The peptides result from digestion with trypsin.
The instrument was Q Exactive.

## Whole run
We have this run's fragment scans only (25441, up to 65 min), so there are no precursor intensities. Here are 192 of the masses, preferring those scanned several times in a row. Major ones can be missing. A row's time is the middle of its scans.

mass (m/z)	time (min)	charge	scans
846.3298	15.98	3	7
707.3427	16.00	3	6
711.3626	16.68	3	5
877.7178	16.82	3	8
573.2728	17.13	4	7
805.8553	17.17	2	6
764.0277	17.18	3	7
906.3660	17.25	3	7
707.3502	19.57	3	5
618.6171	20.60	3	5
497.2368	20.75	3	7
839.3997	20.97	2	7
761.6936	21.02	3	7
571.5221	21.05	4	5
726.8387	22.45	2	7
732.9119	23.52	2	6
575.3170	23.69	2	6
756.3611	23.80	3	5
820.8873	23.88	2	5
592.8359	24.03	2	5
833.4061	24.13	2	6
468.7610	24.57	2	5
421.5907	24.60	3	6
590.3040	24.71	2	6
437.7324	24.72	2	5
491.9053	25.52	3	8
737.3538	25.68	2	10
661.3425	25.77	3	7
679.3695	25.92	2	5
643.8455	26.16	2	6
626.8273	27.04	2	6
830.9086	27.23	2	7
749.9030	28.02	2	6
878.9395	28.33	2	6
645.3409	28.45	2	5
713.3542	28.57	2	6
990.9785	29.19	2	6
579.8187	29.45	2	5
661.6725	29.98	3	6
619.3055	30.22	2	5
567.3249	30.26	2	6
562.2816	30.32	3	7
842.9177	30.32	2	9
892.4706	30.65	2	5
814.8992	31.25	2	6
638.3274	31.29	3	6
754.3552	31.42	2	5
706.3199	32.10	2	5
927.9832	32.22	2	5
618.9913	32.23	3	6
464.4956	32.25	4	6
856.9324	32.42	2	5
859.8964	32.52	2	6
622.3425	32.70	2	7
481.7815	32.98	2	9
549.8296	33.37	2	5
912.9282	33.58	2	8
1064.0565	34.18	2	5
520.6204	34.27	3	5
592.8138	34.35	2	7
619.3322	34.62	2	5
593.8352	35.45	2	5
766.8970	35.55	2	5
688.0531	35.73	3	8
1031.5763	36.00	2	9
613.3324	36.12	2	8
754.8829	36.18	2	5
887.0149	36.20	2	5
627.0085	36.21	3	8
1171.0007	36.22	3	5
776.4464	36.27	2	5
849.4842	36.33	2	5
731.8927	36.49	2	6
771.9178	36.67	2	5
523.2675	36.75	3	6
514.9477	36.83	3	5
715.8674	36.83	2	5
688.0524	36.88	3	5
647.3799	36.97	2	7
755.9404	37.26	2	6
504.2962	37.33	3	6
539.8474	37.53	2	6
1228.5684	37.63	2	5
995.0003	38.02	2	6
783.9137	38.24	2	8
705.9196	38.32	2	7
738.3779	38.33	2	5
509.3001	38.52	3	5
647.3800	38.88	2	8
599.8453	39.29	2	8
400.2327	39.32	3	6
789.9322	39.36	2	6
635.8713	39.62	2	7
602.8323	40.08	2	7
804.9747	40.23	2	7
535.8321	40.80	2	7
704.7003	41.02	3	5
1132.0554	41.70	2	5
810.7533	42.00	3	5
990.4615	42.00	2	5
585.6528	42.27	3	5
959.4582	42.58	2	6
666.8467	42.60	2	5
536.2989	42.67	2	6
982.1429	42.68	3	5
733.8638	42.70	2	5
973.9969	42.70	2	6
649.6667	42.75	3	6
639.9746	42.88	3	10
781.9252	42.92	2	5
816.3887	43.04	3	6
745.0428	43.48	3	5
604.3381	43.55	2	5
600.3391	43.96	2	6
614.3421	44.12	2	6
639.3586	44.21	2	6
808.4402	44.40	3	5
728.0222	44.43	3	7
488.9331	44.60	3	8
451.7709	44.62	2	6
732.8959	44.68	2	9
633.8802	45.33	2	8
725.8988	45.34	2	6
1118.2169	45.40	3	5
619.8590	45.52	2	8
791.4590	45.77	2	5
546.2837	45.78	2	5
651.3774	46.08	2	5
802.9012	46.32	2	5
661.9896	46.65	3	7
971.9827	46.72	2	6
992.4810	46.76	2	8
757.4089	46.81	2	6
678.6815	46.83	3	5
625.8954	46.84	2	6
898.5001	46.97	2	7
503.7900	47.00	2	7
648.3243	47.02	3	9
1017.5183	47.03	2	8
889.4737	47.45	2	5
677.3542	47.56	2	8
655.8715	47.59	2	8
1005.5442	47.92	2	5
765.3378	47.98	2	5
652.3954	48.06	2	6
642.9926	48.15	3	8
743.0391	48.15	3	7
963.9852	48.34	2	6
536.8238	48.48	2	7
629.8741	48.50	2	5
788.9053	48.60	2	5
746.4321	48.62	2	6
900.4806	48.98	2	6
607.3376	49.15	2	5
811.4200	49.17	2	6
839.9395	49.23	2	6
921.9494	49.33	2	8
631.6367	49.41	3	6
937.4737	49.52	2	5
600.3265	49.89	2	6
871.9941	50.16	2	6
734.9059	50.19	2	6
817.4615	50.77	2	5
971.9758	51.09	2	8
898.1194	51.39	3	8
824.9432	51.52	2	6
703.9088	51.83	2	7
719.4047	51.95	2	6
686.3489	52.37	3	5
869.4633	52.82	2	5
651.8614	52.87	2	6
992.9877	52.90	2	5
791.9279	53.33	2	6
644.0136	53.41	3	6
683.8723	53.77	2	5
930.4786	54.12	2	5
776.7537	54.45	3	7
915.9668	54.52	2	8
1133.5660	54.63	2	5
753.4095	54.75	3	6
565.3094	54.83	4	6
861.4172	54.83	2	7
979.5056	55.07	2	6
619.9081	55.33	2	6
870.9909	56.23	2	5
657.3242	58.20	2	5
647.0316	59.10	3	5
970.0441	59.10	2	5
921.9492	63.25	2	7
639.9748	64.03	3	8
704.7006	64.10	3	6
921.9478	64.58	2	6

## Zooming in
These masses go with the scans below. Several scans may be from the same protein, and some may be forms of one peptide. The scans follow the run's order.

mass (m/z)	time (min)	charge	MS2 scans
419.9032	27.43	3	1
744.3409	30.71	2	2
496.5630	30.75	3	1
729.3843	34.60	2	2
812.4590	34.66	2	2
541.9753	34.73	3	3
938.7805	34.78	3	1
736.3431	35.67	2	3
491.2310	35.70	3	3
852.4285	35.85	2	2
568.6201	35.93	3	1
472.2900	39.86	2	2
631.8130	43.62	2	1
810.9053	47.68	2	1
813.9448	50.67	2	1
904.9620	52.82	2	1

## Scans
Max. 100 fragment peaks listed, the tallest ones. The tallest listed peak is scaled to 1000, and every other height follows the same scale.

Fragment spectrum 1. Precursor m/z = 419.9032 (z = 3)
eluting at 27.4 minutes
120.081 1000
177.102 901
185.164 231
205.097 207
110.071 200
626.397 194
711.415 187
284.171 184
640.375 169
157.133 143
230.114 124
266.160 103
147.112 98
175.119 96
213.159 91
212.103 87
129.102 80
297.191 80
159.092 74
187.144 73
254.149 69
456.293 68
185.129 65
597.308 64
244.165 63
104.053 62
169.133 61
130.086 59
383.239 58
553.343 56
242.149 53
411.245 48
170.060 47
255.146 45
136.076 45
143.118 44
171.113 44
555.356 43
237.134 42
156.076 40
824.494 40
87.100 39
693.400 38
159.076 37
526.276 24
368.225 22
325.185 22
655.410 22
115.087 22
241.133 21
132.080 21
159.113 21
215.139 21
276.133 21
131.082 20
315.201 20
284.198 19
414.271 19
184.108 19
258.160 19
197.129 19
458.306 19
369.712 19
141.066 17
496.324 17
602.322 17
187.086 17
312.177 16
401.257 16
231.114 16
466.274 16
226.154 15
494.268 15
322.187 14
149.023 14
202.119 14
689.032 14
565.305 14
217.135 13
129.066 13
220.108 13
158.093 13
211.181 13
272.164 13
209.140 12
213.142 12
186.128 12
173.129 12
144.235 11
Fragment annotation:
147.112,y1 +K
284.171,y2 +H
383.239,y3 +V
496.324,y4 +I
553.343,y5 +G
640.375,y6 +S
711.415,y7 +A
824.494,y8 +L
205.097,b2 +GF
276.133,b3 +A
129.102,y1-H2O
130.086,y1-NH3
266.160,y2-H2O
312.177,y6-NH3++
693.400,y7-H2O
187.086,b2-H2O
177.102,a2
129.066,int. AG
131.082,int. GT-CO
141.066,int. GT-H2O
143.118,int. GI-CO
157.133,int. LA-CO
159.076,int. GT
171.113,int. GI
185.129,int. LA
185.164,int. IV-CO
187.144,int. TL-CO
197.129,int. TL-H2O
209.140,int. VH-CO
212.103,int. AGT-H2O
213.159,int. IV
215.139,int. TL
230.114,int. AGT
237.134,int. VH
110.071,imm H
120.081,imm F
231.114,int. AGT 13C
Rank 1: GFAGTLASGIVHK (0.99)

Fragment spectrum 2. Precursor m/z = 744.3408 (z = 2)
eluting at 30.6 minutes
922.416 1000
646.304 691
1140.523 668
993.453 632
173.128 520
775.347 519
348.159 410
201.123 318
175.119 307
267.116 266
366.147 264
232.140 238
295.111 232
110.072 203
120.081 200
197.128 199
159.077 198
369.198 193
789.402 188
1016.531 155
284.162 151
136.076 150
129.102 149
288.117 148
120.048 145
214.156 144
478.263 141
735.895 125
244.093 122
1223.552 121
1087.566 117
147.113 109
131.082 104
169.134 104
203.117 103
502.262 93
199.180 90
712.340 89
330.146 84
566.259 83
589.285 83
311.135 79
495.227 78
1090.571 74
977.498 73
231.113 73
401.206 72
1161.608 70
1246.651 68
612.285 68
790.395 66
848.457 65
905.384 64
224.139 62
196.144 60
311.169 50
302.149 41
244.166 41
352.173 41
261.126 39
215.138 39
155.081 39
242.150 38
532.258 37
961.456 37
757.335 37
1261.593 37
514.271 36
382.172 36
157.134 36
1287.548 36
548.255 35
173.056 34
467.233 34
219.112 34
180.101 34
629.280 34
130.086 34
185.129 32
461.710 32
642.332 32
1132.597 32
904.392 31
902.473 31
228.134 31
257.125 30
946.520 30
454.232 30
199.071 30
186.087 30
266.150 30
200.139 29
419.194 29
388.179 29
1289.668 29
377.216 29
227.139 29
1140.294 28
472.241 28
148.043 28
Fragment annotation:
175.119,y1 +R
232.140,y2 +G
369.198,y3 +H
532.258,y4 +Y
589.285,y5 +G
646.304,y6 +G
775.347,y7 +E
388.179,y7++
922.416,y8 +F
461.710,y8++
993.453,y9 +A
1140.523,y10 +F
1287.548,y11 +M[Oxidation]
201.123,b2 +SL
348.159,b3 +M[Oxidation]
495.227,b4 +F
566.259,b5 +A
352.173,y3-NH3
629.280,y6-NH3
757.335,y7-H2O
905.384,y8-NH3
1223.552,y11-CH4SO
284.162,b3-CH4SO
330.146,b3-H2O
502.262,b5-CH4SO
548.255,b5-H2O
173.128,a2
467.233,a4
712.340,precursor-CH4SO++
219.112,int. FA
244.093,int. EGG
261.126,int. LM[Oxidation]
267.116,int. M[Oxidation]F-CO
295.111,int. M[Oxidation]F
366.147,int. M[Oxidation]FA
110.072,imm H
120.081,imm F
136.076,imm Y
Rank 1: SLM[Oxidation]FAFEGGYHGR (0.99)

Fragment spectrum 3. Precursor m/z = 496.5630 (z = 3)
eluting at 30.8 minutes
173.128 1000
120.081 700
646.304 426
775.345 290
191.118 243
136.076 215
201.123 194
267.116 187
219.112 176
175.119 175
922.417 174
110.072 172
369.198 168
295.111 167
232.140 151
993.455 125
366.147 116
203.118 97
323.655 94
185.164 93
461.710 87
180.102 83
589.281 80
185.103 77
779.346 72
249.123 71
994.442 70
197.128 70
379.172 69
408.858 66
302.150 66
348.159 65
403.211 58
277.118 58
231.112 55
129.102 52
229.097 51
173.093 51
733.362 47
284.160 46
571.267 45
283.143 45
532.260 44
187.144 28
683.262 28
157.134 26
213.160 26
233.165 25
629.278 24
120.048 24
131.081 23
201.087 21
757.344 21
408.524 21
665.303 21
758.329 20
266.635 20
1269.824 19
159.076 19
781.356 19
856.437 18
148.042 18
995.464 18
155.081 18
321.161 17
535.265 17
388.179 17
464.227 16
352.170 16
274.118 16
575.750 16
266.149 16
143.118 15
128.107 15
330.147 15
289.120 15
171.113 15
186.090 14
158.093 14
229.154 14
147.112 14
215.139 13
Same neutral mass as scan 2, at another charge and at about the same time. Shared peaks include that scan's y4, y5, y6, y7, y7++, y8, y8++ and y9.
Fragment annotation:
175.119,y1 +R
232.140,y2 +G
369.198,y3 +H
185.103,y3++
532.260,y4 +Y
266.635,y4++
589.281,y5 +G
646.304,y6 +G
323.655,y6++
775.345,y7 +E
388.179,y7++
922.417,y8 +F
461.710,y8++
993.455,y9 +A
201.123,b2 +SL
348.159,b3 +M[Oxidation]
158.093,y1-NH3
352.170,y3-NH3
629.278,y6-NH3
757.344,y7-H2O
758.329,y7-NH3
379.172,y7-H2O++
284.160,b3-CH4SO
330.147,b3-H2O
173.128,a2
191.118,int. FA-CO
219.112,int. FA
249.123,int. FE-CO
267.116,int. M[Oxidation]F-CO
277.118,int. FE
295.111,int. M[Oxidation]F
366.147,int. M[Oxidation]FA
110.072,imm H
120.081,imm F
136.076,imm Y
Rank 1: SLM[Oxidation]FAFEGGYHGR (0.99)

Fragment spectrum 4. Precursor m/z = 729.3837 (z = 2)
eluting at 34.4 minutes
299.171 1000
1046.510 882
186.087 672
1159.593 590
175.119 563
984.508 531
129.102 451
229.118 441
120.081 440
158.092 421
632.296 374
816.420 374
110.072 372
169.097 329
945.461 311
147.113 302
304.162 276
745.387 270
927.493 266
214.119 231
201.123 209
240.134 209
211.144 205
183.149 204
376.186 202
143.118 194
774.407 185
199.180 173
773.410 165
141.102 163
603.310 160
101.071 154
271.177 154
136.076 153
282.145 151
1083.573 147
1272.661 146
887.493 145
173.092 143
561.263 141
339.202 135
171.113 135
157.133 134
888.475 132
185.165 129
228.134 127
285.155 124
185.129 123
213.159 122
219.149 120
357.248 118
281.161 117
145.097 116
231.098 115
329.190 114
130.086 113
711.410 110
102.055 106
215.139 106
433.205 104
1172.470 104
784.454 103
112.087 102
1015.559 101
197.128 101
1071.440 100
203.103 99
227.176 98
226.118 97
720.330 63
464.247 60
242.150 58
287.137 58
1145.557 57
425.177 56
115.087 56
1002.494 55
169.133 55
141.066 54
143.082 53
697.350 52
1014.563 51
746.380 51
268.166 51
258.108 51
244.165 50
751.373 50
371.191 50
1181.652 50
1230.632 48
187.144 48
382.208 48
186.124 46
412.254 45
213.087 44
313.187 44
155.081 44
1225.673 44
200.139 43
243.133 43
Fragment annotation:
175.119,y1 +R
304.162,y2 +E
433.205,y3 +E
561.263,y4 +Q
632.296,y5 +A
745.387,y6 +I
816.420,y7 +A
945.461,y8 +E
1046.510,y9 +T
1159.593,y10 +L
186.087,b2 +NA
299.171,b3 +L
412.254,b4 +L
287.137,y2-NH3
281.161,b3-H2O
282.145,b3-NH3
158.092,a2
271.177,a3
313.187,int. IAQ
101.071,imm Q
102.055,imm E
112.087,imm R-NH3
Rank 1: NALLTEAIAQEER (0.99)
Likely co-fragmented peptide: VEFVGPQVGEELR, charge 2, m/z 729.88; its peaks: b2 229.118, b3 376.186, y5 603.310, y8 927.493, y9 984.508, y10 1083.573

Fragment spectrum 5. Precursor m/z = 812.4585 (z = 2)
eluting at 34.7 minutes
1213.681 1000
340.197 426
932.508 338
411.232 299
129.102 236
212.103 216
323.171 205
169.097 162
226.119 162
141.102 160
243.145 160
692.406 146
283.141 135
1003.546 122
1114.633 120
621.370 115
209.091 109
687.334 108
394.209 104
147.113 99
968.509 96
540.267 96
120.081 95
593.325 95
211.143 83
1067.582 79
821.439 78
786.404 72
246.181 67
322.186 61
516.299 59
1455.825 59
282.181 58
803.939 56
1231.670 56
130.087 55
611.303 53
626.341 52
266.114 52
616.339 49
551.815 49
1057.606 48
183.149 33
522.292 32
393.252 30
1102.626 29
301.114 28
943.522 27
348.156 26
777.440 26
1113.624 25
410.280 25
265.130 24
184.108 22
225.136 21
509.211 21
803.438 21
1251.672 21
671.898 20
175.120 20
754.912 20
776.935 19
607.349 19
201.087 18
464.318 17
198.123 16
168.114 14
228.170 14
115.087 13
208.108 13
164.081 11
Fragment annotation:
147.113,y1 +K
246.181,y2 +V
393.252,y3 +F
522.292,y4 +E
593.325,y5 +A
932.508,y8 +PLE
1003.546,y9 +A
1213.681,y11 +PL
607.349,y11++
1455.825,y13 +NK
776.935,y14++ +P
169.097,b2 +AP
283.141,b3 +N
411.232,b4 +K
621.370,b6 +PL
692.406,b7 +A
516.299,b10++ +PLE
1102.626,b11 +A
551.815,b11++
1231.670,b12 +E
616.339,b12++
129.102,y1-H2O
130.087,y1-NH3
228.170,y2-H2O
265.130,b3-H2O
266.114,b3-NH3
394.209,b4-NH3
141.102,a2
803.939,precursor-NH3++
183.149,int. PL-CO
184.108,int. PN-CO
201.087,int. EA
211.143,int. PL
212.103,int. PN
243.145,int. NK
282.181,int. PLA
340.197,int. PNK
348.156,int. AEF
410.280,int. KPLA
540.267,int. PLEAE
687.334,int. PLEAEF
120.081,imm F
777.440,y14++ 13C
Rank 1: APNKPLAPLEAEFVK (0.99)

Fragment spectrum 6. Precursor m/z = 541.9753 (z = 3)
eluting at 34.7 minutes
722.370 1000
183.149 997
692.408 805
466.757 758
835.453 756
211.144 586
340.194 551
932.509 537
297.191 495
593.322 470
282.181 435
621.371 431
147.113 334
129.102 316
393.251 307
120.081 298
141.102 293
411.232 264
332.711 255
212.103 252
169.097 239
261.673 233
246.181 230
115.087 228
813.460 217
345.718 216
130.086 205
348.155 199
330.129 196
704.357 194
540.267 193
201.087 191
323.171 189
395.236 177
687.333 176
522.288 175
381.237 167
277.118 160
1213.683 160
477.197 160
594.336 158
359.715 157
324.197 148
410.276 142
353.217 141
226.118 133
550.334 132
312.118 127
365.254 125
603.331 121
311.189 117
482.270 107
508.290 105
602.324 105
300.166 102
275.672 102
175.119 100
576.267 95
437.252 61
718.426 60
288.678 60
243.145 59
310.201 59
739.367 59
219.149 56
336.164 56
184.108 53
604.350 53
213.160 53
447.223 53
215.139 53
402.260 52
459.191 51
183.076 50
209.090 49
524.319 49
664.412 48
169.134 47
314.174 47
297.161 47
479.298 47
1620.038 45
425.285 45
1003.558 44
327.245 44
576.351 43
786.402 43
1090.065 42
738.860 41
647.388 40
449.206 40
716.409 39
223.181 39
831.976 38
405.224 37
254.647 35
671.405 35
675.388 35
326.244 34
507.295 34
Same neutral mass as scan 5, in a different charge state and at about the same time. The peaks in common include that scan's b7, y1, y2, y3, y4, y5, y8 and y11.
Fragment annotation:
147.113,y1 +K
246.181,y2 +V
393.251,y3 +F
522.288,y4 +E
593.322,y5 +A
722.370,y6 +E
835.453,y7 +L
932.509,y8 +P
466.757,y8++
1213.683,y11 +PLA
169.097,b2 +AP
411.232,b4 +NK
508.290,b5 +P
254.647,b5++
621.371,b6 +L
311.189,b6++
692.408,b7 +A
395.236,b8++ +P
129.102,y1-H2O
130.086,y1-NH3
704.357,y6-H2O
604.350,b6-NH3
675.388,b7-NH3
507.295,b10-H2O++
141.102,a2
664.412,a7
183.076,int. EA-H2O
183.149,int. PL-CO
184.108,int. PN-CO
201.087,int. EA
211.144,int. PL
212.103,int. PN
243.145,int. NK
277.118,int. EF
282.181,int. PLA
312.118,int. EAE-H2O
330.129,int. EAE
348.155,int. AEF
410.276,int. KPLA
437.252,int. PNKP
447.223,int. AEFV
477.197,int. EAEF
540.267,int. PLEAE
550.334,int. PNKPL
687.333,int. PLEAEF
120.081,imm F
Rank 1: APNKPLAPLEAEFVK (0.99)

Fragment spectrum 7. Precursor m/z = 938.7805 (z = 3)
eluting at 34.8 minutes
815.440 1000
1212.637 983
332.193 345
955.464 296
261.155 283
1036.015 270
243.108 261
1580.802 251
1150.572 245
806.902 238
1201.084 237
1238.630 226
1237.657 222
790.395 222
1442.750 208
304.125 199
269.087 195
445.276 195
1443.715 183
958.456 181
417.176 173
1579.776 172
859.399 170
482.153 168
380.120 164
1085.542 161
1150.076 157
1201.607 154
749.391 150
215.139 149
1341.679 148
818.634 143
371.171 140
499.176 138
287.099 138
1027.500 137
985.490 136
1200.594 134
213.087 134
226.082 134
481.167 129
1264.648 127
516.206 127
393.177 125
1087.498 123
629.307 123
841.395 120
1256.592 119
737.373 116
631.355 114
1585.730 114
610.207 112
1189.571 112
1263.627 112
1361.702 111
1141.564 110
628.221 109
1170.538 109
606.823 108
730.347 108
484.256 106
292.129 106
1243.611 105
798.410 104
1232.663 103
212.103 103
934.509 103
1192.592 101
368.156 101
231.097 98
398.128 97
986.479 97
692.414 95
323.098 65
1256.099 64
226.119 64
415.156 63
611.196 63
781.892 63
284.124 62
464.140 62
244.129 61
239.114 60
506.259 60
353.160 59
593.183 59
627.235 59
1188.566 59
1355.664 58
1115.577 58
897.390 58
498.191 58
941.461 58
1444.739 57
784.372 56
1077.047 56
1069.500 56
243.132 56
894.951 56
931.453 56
Fragment annotation:
261.155,y2 +NK
332.193,y3 +A
445.276,y4 +L
631.355,y5 +W
815.440,y7 +PS
1115.577,y11
1212.637,y12 +P
606.823,y12++
1341.679,y13 +E
1579.776,y15 +HT
790.395,y15++
985.490,y18++ +YQV
1036.015,y19++ +T
1085.542,y20++ +V
1150.076,y21++ +E
1200.594,y22++ +T
287.099,b3 +GDN
415.156,b4 +Q
516.206,b5 +T
244.129,y2-NH3
798.410,y7-NH3
781.892,y15-NH3++
894.951,y17-H2O++
1027.500,y19-NH3++
1077.047,y20-NH3++
1141.564,y21-NH3++
1256.099,y23-NH3++
269.087,b3-H2O
398.128,b4-NH3
498.191,b5-H2O
499.176,b5-NH3
627.235,b6-H2O
628.221,b6-NH3
212.103,int. PGG
213.087,int. TE-H2O
231.097,int. TE
239.114,int. HT
243.108,int. NQ
284.124,int. EPG
292.129,int. YQ
353.160,int. PSW-H2O
368.156,int. HTE
371.171,int. PSW
393.177,int. TYQ
484.256,int. PSWL
1150.572,y21++ 13C
1256.592,y23-NH3++ 13C
Rank 1: GDNQTEVTYQVHTEPGGSVPSWLANK (0.99)

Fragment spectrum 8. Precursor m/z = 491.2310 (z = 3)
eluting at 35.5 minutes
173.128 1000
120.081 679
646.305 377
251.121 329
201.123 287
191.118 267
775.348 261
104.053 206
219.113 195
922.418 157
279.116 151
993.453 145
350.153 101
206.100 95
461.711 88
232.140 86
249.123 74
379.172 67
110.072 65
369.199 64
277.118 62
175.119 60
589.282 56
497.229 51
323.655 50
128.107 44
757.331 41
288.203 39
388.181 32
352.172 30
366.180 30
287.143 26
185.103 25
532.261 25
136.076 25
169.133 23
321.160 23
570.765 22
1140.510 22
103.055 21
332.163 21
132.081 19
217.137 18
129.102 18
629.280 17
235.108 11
Against scan 2, this peptide measures about 16.00 Da lighter. Shared peaks include scan 2's y4, y5, y6, y7, y7++, y8, y8++ and y9. Shifted by that mass: scan 2's b3 to 332.163.
Fragment annotation:
175.119,y1 +R
232.140,y2 +G
369.199,y3 +H
185.103,y3++
532.261,y4 +Y
589.282,y5 +G
646.305,y6 +G
323.655,y6++
775.348,y7 +E
388.181,y7++
922.418,y8 +F
461.711,y8++
993.453,y9 +A
497.229,y9++
570.765,y10++ +F
201.123,b2 +SL
332.163,b3 +M
352.172,y3-NH3
629.280,y6-NH3
757.331,y7-H2O
379.172,y7-H2O++
173.128,a2
191.118,int. FA-CO
219.113,int. FA
249.123,int. FE-CO
251.121,int. MF-CO
277.118,int. FE
279.116,int. MF
350.153,int. MFA
366.180,int. FAF
104.053,imm M
110.072,imm H
120.081,imm F
136.076,imm Y
Rank 1: SLMFAFEGGYHGR (0.99)

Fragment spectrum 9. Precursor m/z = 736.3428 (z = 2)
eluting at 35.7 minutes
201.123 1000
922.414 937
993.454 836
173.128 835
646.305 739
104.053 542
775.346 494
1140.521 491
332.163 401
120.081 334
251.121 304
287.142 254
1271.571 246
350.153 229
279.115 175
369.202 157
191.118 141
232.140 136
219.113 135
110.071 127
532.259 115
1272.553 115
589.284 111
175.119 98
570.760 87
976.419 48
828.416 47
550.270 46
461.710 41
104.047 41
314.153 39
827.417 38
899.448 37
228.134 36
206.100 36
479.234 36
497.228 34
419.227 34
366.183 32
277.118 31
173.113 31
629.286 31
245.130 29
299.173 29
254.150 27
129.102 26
The same neutral mass as scan 8, in a different charge state and at about the same time. The peaks in common include that scan's y5, y6, y7, y8, y8++, y9, y9++ and y10++.
Fragment annotation:
175.119,y1 +R
232.140,y2 +G
369.202,y3 +H
532.259,y4 +Y
589.284,y5 +G
646.305,y6 +G
775.346,y7 +E
922.414,y8 +F
461.710,y8++
993.454,y9 +A
497.228,y9++
1140.521,y10 +F
570.760,y10++
1271.571,y11 +M
201.123,b2 +SL
332.163,b3 +M
479.234,b4 +F
550.270,b5 +A
976.419,y9-NH3
314.153,b3-H2O
173.128,a2
191.118,int. FA-CO
219.113,int. FA
245.130,int. LM
251.121,int. MF-CO
277.118,int. FE
279.115,int. MF
350.153,int. MFA
366.183,int. FAF
104.053,imm M
110.071,imm H
120.081,imm F
Rank 1: SLMFAFEGGYHGR (0.99)

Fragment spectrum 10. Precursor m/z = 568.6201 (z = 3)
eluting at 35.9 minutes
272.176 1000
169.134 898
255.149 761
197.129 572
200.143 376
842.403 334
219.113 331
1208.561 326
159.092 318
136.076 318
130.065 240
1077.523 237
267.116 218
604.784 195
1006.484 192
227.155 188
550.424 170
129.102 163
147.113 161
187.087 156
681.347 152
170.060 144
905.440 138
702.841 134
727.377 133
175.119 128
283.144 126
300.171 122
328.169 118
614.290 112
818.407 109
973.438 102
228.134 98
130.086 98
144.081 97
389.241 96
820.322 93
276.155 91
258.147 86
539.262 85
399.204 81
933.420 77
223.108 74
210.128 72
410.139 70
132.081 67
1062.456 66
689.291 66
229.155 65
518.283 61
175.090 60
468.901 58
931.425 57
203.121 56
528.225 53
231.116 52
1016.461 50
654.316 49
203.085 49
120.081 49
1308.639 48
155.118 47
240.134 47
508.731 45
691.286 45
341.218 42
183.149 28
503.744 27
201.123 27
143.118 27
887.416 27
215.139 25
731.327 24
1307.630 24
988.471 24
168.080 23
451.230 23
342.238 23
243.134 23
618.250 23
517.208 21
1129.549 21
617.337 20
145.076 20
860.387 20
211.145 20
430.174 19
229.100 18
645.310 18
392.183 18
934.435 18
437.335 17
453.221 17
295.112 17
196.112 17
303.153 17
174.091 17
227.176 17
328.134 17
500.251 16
Fragment annotation:
147.113,y1 +K
276.155,y2 +E
389.241,y3 +L
518.283,y4 +E
681.347,y5 +Y
818.407,y6 +H
905.440,y7 +S
453.221,y7++
1006.484,y8 +T
503.744,y8++
1077.523,y9 +A
539.262,y9++
1208.561,y10 +M
604.784,y10++
1307.630,y11 +V
654.316,y11++
702.841,y12++ +P
468.901,y12+++
300.171,b2 +WL
129.102,y1-H2O
130.086,y1-NH3
258.147,y2-H2O
887.416,y7-H2O
988.471,y8-H2O
645.310,y11-H2O++
272.176,a2
328.169,int. PVM
399.204,int. PVMA
430.174,int. HYE
500.251,int. PVMAT
517.208,int. SHYE
136.076,imm Y
159.092,imm W
Rank 1: WLPVMATSHYELEK (0.99)
Likely co-fragmented peptide: YMDLYFER, charge 2, m/z 568.76; its peaks: y1 175.119, b2 295.112, b3 410.139, y3 451.230, y4 614.290, y5 727.377, y6 842.403, y7 973.438

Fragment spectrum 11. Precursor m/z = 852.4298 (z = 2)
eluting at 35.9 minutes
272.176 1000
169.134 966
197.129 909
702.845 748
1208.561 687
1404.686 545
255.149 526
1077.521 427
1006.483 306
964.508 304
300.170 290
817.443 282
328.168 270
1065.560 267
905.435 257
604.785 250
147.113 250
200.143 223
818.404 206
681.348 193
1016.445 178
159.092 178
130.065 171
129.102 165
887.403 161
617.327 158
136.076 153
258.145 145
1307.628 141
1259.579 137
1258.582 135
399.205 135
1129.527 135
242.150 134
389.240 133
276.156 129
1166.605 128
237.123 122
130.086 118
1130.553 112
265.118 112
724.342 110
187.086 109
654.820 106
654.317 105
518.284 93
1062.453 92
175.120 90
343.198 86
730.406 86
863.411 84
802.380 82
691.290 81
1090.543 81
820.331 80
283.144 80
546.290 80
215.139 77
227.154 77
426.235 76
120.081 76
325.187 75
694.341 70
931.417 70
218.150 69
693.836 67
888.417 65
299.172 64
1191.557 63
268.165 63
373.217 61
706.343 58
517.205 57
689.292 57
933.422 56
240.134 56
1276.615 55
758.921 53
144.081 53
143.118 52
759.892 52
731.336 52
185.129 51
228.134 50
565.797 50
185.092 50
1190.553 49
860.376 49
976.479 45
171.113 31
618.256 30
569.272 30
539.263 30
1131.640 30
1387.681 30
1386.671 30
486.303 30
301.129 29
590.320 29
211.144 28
The same neutral mass as scan 10, at another charge and at about the same time. Shared peaks include scan 10's y8, y9, y9++, y10, y10++, y11, y11++ and y12++.
Fragment annotation:
147.113,y1 +K
276.156,y2 +E
389.240,y3 +L
518.284,y4 +E
681.348,y5 +Y
818.404,y6 +H
905.435,y7 +S
1006.483,y8 +T
1077.521,y9 +A
539.263,y9++
1208.561,y10 +M
604.785,y10++
1307.628,y11 +V
654.317,y11++
1404.686,y12 +P
702.845,y12++
300.170,b2 +WL
129.102,y1-H2O
130.086,y1-NH3
258.145,y2-H2O
888.417,y7-NH3
1190.553,y10-H2O
1386.671,y12-H2O
693.836,y12-H2O++
272.176,a2
169.134,int. PV-CO
197.129,int. PV
211.144,int. LP
301.129,int. HY
328.168,int. PVM
399.205,int. PVMA
517.205,int. SHYE
136.076,imm Y
159.092,imm W
654.820,y11++ 13C
694.341,y12-H2O++ 13C
1191.557,y10-H2O 13C
1387.681,y12-H2O 13C
Rank 1: WLPVMATSHYELEK (0.99)

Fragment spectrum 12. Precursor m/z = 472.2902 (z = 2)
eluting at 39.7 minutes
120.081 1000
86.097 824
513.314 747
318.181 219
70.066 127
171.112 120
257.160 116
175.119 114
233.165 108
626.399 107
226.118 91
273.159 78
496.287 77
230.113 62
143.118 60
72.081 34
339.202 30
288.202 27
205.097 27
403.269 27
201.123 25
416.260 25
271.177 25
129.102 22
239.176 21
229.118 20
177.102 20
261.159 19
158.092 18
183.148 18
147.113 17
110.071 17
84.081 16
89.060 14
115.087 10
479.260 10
Fragment annotation:
175.119,y1 +R
288.202,y2 +I
416.260,y3 +Q
513.314,y4 +P
257.160,y4++
626.399,y5 +L
171.112,b2 +LG
318.181,b3 +F
158.092,y1-NH3
271.177,y2-NH3
496.287,y4-NH3
143.118,a2
177.102,int. GF-CO
205.097,int. GF
226.118,int. PQ
233.165,int. FL-CO
261.159,int. FL
339.202,int. LPQ
70.066,imm P
86.097,imm L/I
120.081,imm F
Rank 1: LGFLPQIR (0.99)

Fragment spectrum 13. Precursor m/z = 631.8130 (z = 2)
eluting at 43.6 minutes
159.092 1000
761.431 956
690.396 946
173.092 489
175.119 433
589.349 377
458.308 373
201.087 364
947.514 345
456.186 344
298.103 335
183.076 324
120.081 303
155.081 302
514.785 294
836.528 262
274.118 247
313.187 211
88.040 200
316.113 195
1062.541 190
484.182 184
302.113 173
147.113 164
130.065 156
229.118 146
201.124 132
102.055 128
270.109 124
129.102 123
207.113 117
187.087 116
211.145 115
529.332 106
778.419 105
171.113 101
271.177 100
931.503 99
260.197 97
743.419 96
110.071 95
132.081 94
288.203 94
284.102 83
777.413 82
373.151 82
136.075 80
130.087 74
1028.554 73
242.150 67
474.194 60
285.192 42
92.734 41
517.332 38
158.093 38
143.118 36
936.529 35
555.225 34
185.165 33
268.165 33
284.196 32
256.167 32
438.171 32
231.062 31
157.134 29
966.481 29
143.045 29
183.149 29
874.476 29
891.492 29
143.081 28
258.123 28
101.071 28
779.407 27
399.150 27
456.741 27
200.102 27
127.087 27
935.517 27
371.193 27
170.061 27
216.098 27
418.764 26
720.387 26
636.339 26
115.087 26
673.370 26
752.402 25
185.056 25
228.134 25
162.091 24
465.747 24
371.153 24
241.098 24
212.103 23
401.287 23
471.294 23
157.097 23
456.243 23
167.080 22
Fragment annotation:
175.119,y1 +R
288.203,y2 +L
401.287,y3 +L
458.308,y4 +G
589.349,y5 +M
690.396,y6 +T
761.431,y7 +A
947.514,y8 +W
1062.541,y9 +D
201.087,b2 +EA
316.113,b3 +D
158.093,y1-NH3
271.177,y2-NH3
673.370,y6-NH3
743.419,y7-H2O
465.747,y8-NH3++
183.076,b2-H2O
298.103,b3-H2O
484.182,b4-H2O
555.225,b5-H2O
102.055,a1
173.092,a2
143.118,int. GL-CO
171.113,int. GL
258.123,int. WA
274.118,int. DW-CO
284.196,int. GLL
302.113,int. DW
373.151,int. ADW
88.040,imm D
159.092,imm W
Rank 1: EADWATMGLLR (0.99)

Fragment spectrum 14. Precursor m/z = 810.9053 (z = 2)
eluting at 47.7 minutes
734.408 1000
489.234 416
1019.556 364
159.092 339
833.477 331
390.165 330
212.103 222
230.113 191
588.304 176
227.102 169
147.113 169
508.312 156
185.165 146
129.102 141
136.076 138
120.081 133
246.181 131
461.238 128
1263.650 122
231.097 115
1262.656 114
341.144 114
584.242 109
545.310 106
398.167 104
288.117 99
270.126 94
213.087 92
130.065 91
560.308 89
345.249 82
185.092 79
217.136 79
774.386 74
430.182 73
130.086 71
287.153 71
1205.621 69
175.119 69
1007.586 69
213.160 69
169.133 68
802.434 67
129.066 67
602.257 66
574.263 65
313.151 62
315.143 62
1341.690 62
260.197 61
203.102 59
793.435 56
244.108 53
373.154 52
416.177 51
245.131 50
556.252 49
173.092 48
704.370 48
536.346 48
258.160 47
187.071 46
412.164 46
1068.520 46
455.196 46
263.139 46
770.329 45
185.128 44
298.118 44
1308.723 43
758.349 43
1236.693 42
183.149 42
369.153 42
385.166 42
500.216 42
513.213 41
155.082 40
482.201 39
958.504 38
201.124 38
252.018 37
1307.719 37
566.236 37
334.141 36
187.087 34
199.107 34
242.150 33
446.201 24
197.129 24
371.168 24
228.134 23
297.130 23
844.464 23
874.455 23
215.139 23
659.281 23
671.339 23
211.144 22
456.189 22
Fragment annotation:
147.113,y1 +K
246.181,y2 +V
345.249,y3 +V
508.312,y4 +Y
734.408,y6 +PE
833.477,y7 +V
1019.556,y8 +W
1262.656,y10 +GW
129.066,b2 +GA
230.113,b3 +T
416.177,b5 +EG
602.257,b6 +W
129.102,y1-H2O
130.086,y1-NH3
212.103,b3-H2O
341.144,b4-H2O
398.167,b5-H2O
584.242,b6-H2O
770.329,b7-H2O
574.263,a6
155.082,int. AT-H2O
169.133,int. VP-CO
173.092,int. AT
187.071,int. EG
197.129,int. VP
199.107,int. PE-CO
203.102,int. TE-CO
213.087,int. TE-H2O
227.102,int. PE
231.097,int. TE
244.108,int. GW
263.139,int. YV
288.117,int. TEG
390.165,int. PEY
489.234,int. VPEY
588.304,int. PEYVV
136.076,imm Y
159.092,imm W
1263.650,y10 13C
Rank 1: GATEGWWVPEYVVK (0.99)

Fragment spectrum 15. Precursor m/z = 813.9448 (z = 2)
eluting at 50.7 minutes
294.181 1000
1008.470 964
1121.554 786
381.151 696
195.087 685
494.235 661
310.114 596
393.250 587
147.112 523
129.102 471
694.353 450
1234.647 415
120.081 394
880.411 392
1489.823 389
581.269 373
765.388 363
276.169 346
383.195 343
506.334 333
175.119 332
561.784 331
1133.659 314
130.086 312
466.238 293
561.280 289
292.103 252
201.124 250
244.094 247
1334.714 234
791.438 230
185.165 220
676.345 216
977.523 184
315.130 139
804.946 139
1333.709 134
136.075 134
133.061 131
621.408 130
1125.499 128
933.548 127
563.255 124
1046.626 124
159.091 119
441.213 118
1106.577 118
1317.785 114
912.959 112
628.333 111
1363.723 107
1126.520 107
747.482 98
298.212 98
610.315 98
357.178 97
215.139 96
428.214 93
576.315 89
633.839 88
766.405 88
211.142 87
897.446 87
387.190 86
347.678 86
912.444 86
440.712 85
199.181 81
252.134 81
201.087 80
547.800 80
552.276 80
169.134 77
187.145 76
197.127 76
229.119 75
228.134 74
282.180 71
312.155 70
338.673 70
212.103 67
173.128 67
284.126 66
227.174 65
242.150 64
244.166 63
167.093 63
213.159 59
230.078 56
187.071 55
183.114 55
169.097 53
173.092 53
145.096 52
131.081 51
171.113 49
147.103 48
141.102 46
Fragment annotation:
147.112,y1 +K
294.181,y2 +F
393.250,y3 +V
506.334,y4 +L
747.482,y6 +QI
933.548,y8 +AD
1046.626,y9 +L
1133.659,y10 +S
1317.785,y12 +AL
1489.823,y14 +GD
195.087,b2 +HG
310.114,b3 +D
381.151,b4 +A
494.235,b5 +L
581.269,b6 +S
694.353,b7 +L
347.678,b7++
765.388,b8 +A
383.195,b8++
880.411,b9 +D
440.712,b9++
1008.470,b10 +Q
1121.554,b11 +I
561.280,b11++
1234.647,b12 +L
1333.709,b13 +V
129.102,y1-H2O
130.086,y1-NH3
276.169,y2-H2O
292.103,b3-H2O
563.255,b6-H2O
676.345,b7-H2O
338.673,b7-H2O++
552.276,b11-H2O++
167.093,a2
466.238,a5
804.946,precursor-H2O++
173.128,int. LS-CO
183.114,int. LS-H2O
185.165,int. LV-CO
187.071,int. DA
199.181,int. IL-CO
201.124,int. LS
213.159,int. LV
227.174,int. IL
242.150,int. QI
244.094,int. DQ
315.130,int. ADQ
357.178,int. DQI
387.190,int. DALS
428.214,int. LADQ
120.081,imm F
561.784,b11++ 13C
Rank 1: HGDALSLADQILVFK (0.99)

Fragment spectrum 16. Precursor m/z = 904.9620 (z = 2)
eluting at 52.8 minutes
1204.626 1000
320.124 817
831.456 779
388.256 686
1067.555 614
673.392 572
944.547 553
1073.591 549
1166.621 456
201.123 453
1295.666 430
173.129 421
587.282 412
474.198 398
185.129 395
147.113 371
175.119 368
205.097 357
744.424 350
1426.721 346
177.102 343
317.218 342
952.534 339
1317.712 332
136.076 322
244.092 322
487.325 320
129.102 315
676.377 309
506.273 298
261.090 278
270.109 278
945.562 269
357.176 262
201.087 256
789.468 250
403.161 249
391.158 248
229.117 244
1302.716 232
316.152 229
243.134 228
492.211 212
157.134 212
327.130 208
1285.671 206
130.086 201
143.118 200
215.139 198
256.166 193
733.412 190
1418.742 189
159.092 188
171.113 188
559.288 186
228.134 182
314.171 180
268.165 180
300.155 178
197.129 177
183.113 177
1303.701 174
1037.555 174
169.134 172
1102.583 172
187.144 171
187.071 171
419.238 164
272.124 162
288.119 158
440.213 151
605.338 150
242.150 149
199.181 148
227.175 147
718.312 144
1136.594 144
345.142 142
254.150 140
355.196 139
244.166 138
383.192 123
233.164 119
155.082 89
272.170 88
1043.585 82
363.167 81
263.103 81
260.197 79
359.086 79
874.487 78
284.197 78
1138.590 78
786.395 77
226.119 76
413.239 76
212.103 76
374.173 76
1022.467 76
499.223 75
Fragment annotation:
147.113,y1 +K
260.197,y2 +I
317.218,y3 +G
388.256,y4 +A
487.325,y5 +V
673.392,y7 +GE
744.424,y8 +A
831.456,y9 +S
944.547,y10 +L
1073.591,y11 +E
1204.626,y12 +M
1317.712,y13 +I
1418.742,y14 +T
205.097,b2 +GF
320.124,b3 +D
391.158,b4 +A
492.211,b5 +T
129.102,y1-H2O
130.086,y1-NH3
474.198,b5-H2O
587.282,b6-H2O
177.102,a2
363.167,a4
228.134,int. VAG
242.150,int. AGI
270.109,int. DAT-H2O
288.119,int. DAT
300.155,int. EVA
345.142,int. SAGE
357.176,int. AGEV
374.173,int. IME
Rank 1: GFDATIMELSAGEVAGIK (0.99)

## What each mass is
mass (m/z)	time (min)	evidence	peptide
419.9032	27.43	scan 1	GFAGTLASGIVHK
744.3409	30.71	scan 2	SLM[Oxidation]FAFEGGYHGR
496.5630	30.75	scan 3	SLM[Oxidation]FAFEGGYHGR
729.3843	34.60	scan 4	NALLTEAIAQEER
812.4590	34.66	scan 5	APNKPLAPLEAEFVK
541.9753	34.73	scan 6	APNKPLAPLEAEFVK
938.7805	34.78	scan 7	GDNQTEVTYQVHTEPGGSVPSWLANK
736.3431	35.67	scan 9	SLMFAFEGGYHGR
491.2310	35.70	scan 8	SLMFAFEGGYHGR
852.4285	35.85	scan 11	WLPVMATSHYELEK
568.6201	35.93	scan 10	WLPVMATSHYELEK
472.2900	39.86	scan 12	LGFLPQIR
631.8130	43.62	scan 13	EADWATMGLLR
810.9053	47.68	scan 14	GATEGWWVPEYVVK
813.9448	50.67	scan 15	HGDALSLADQILVFK
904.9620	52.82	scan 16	GFDATIMELSAGEVAGIK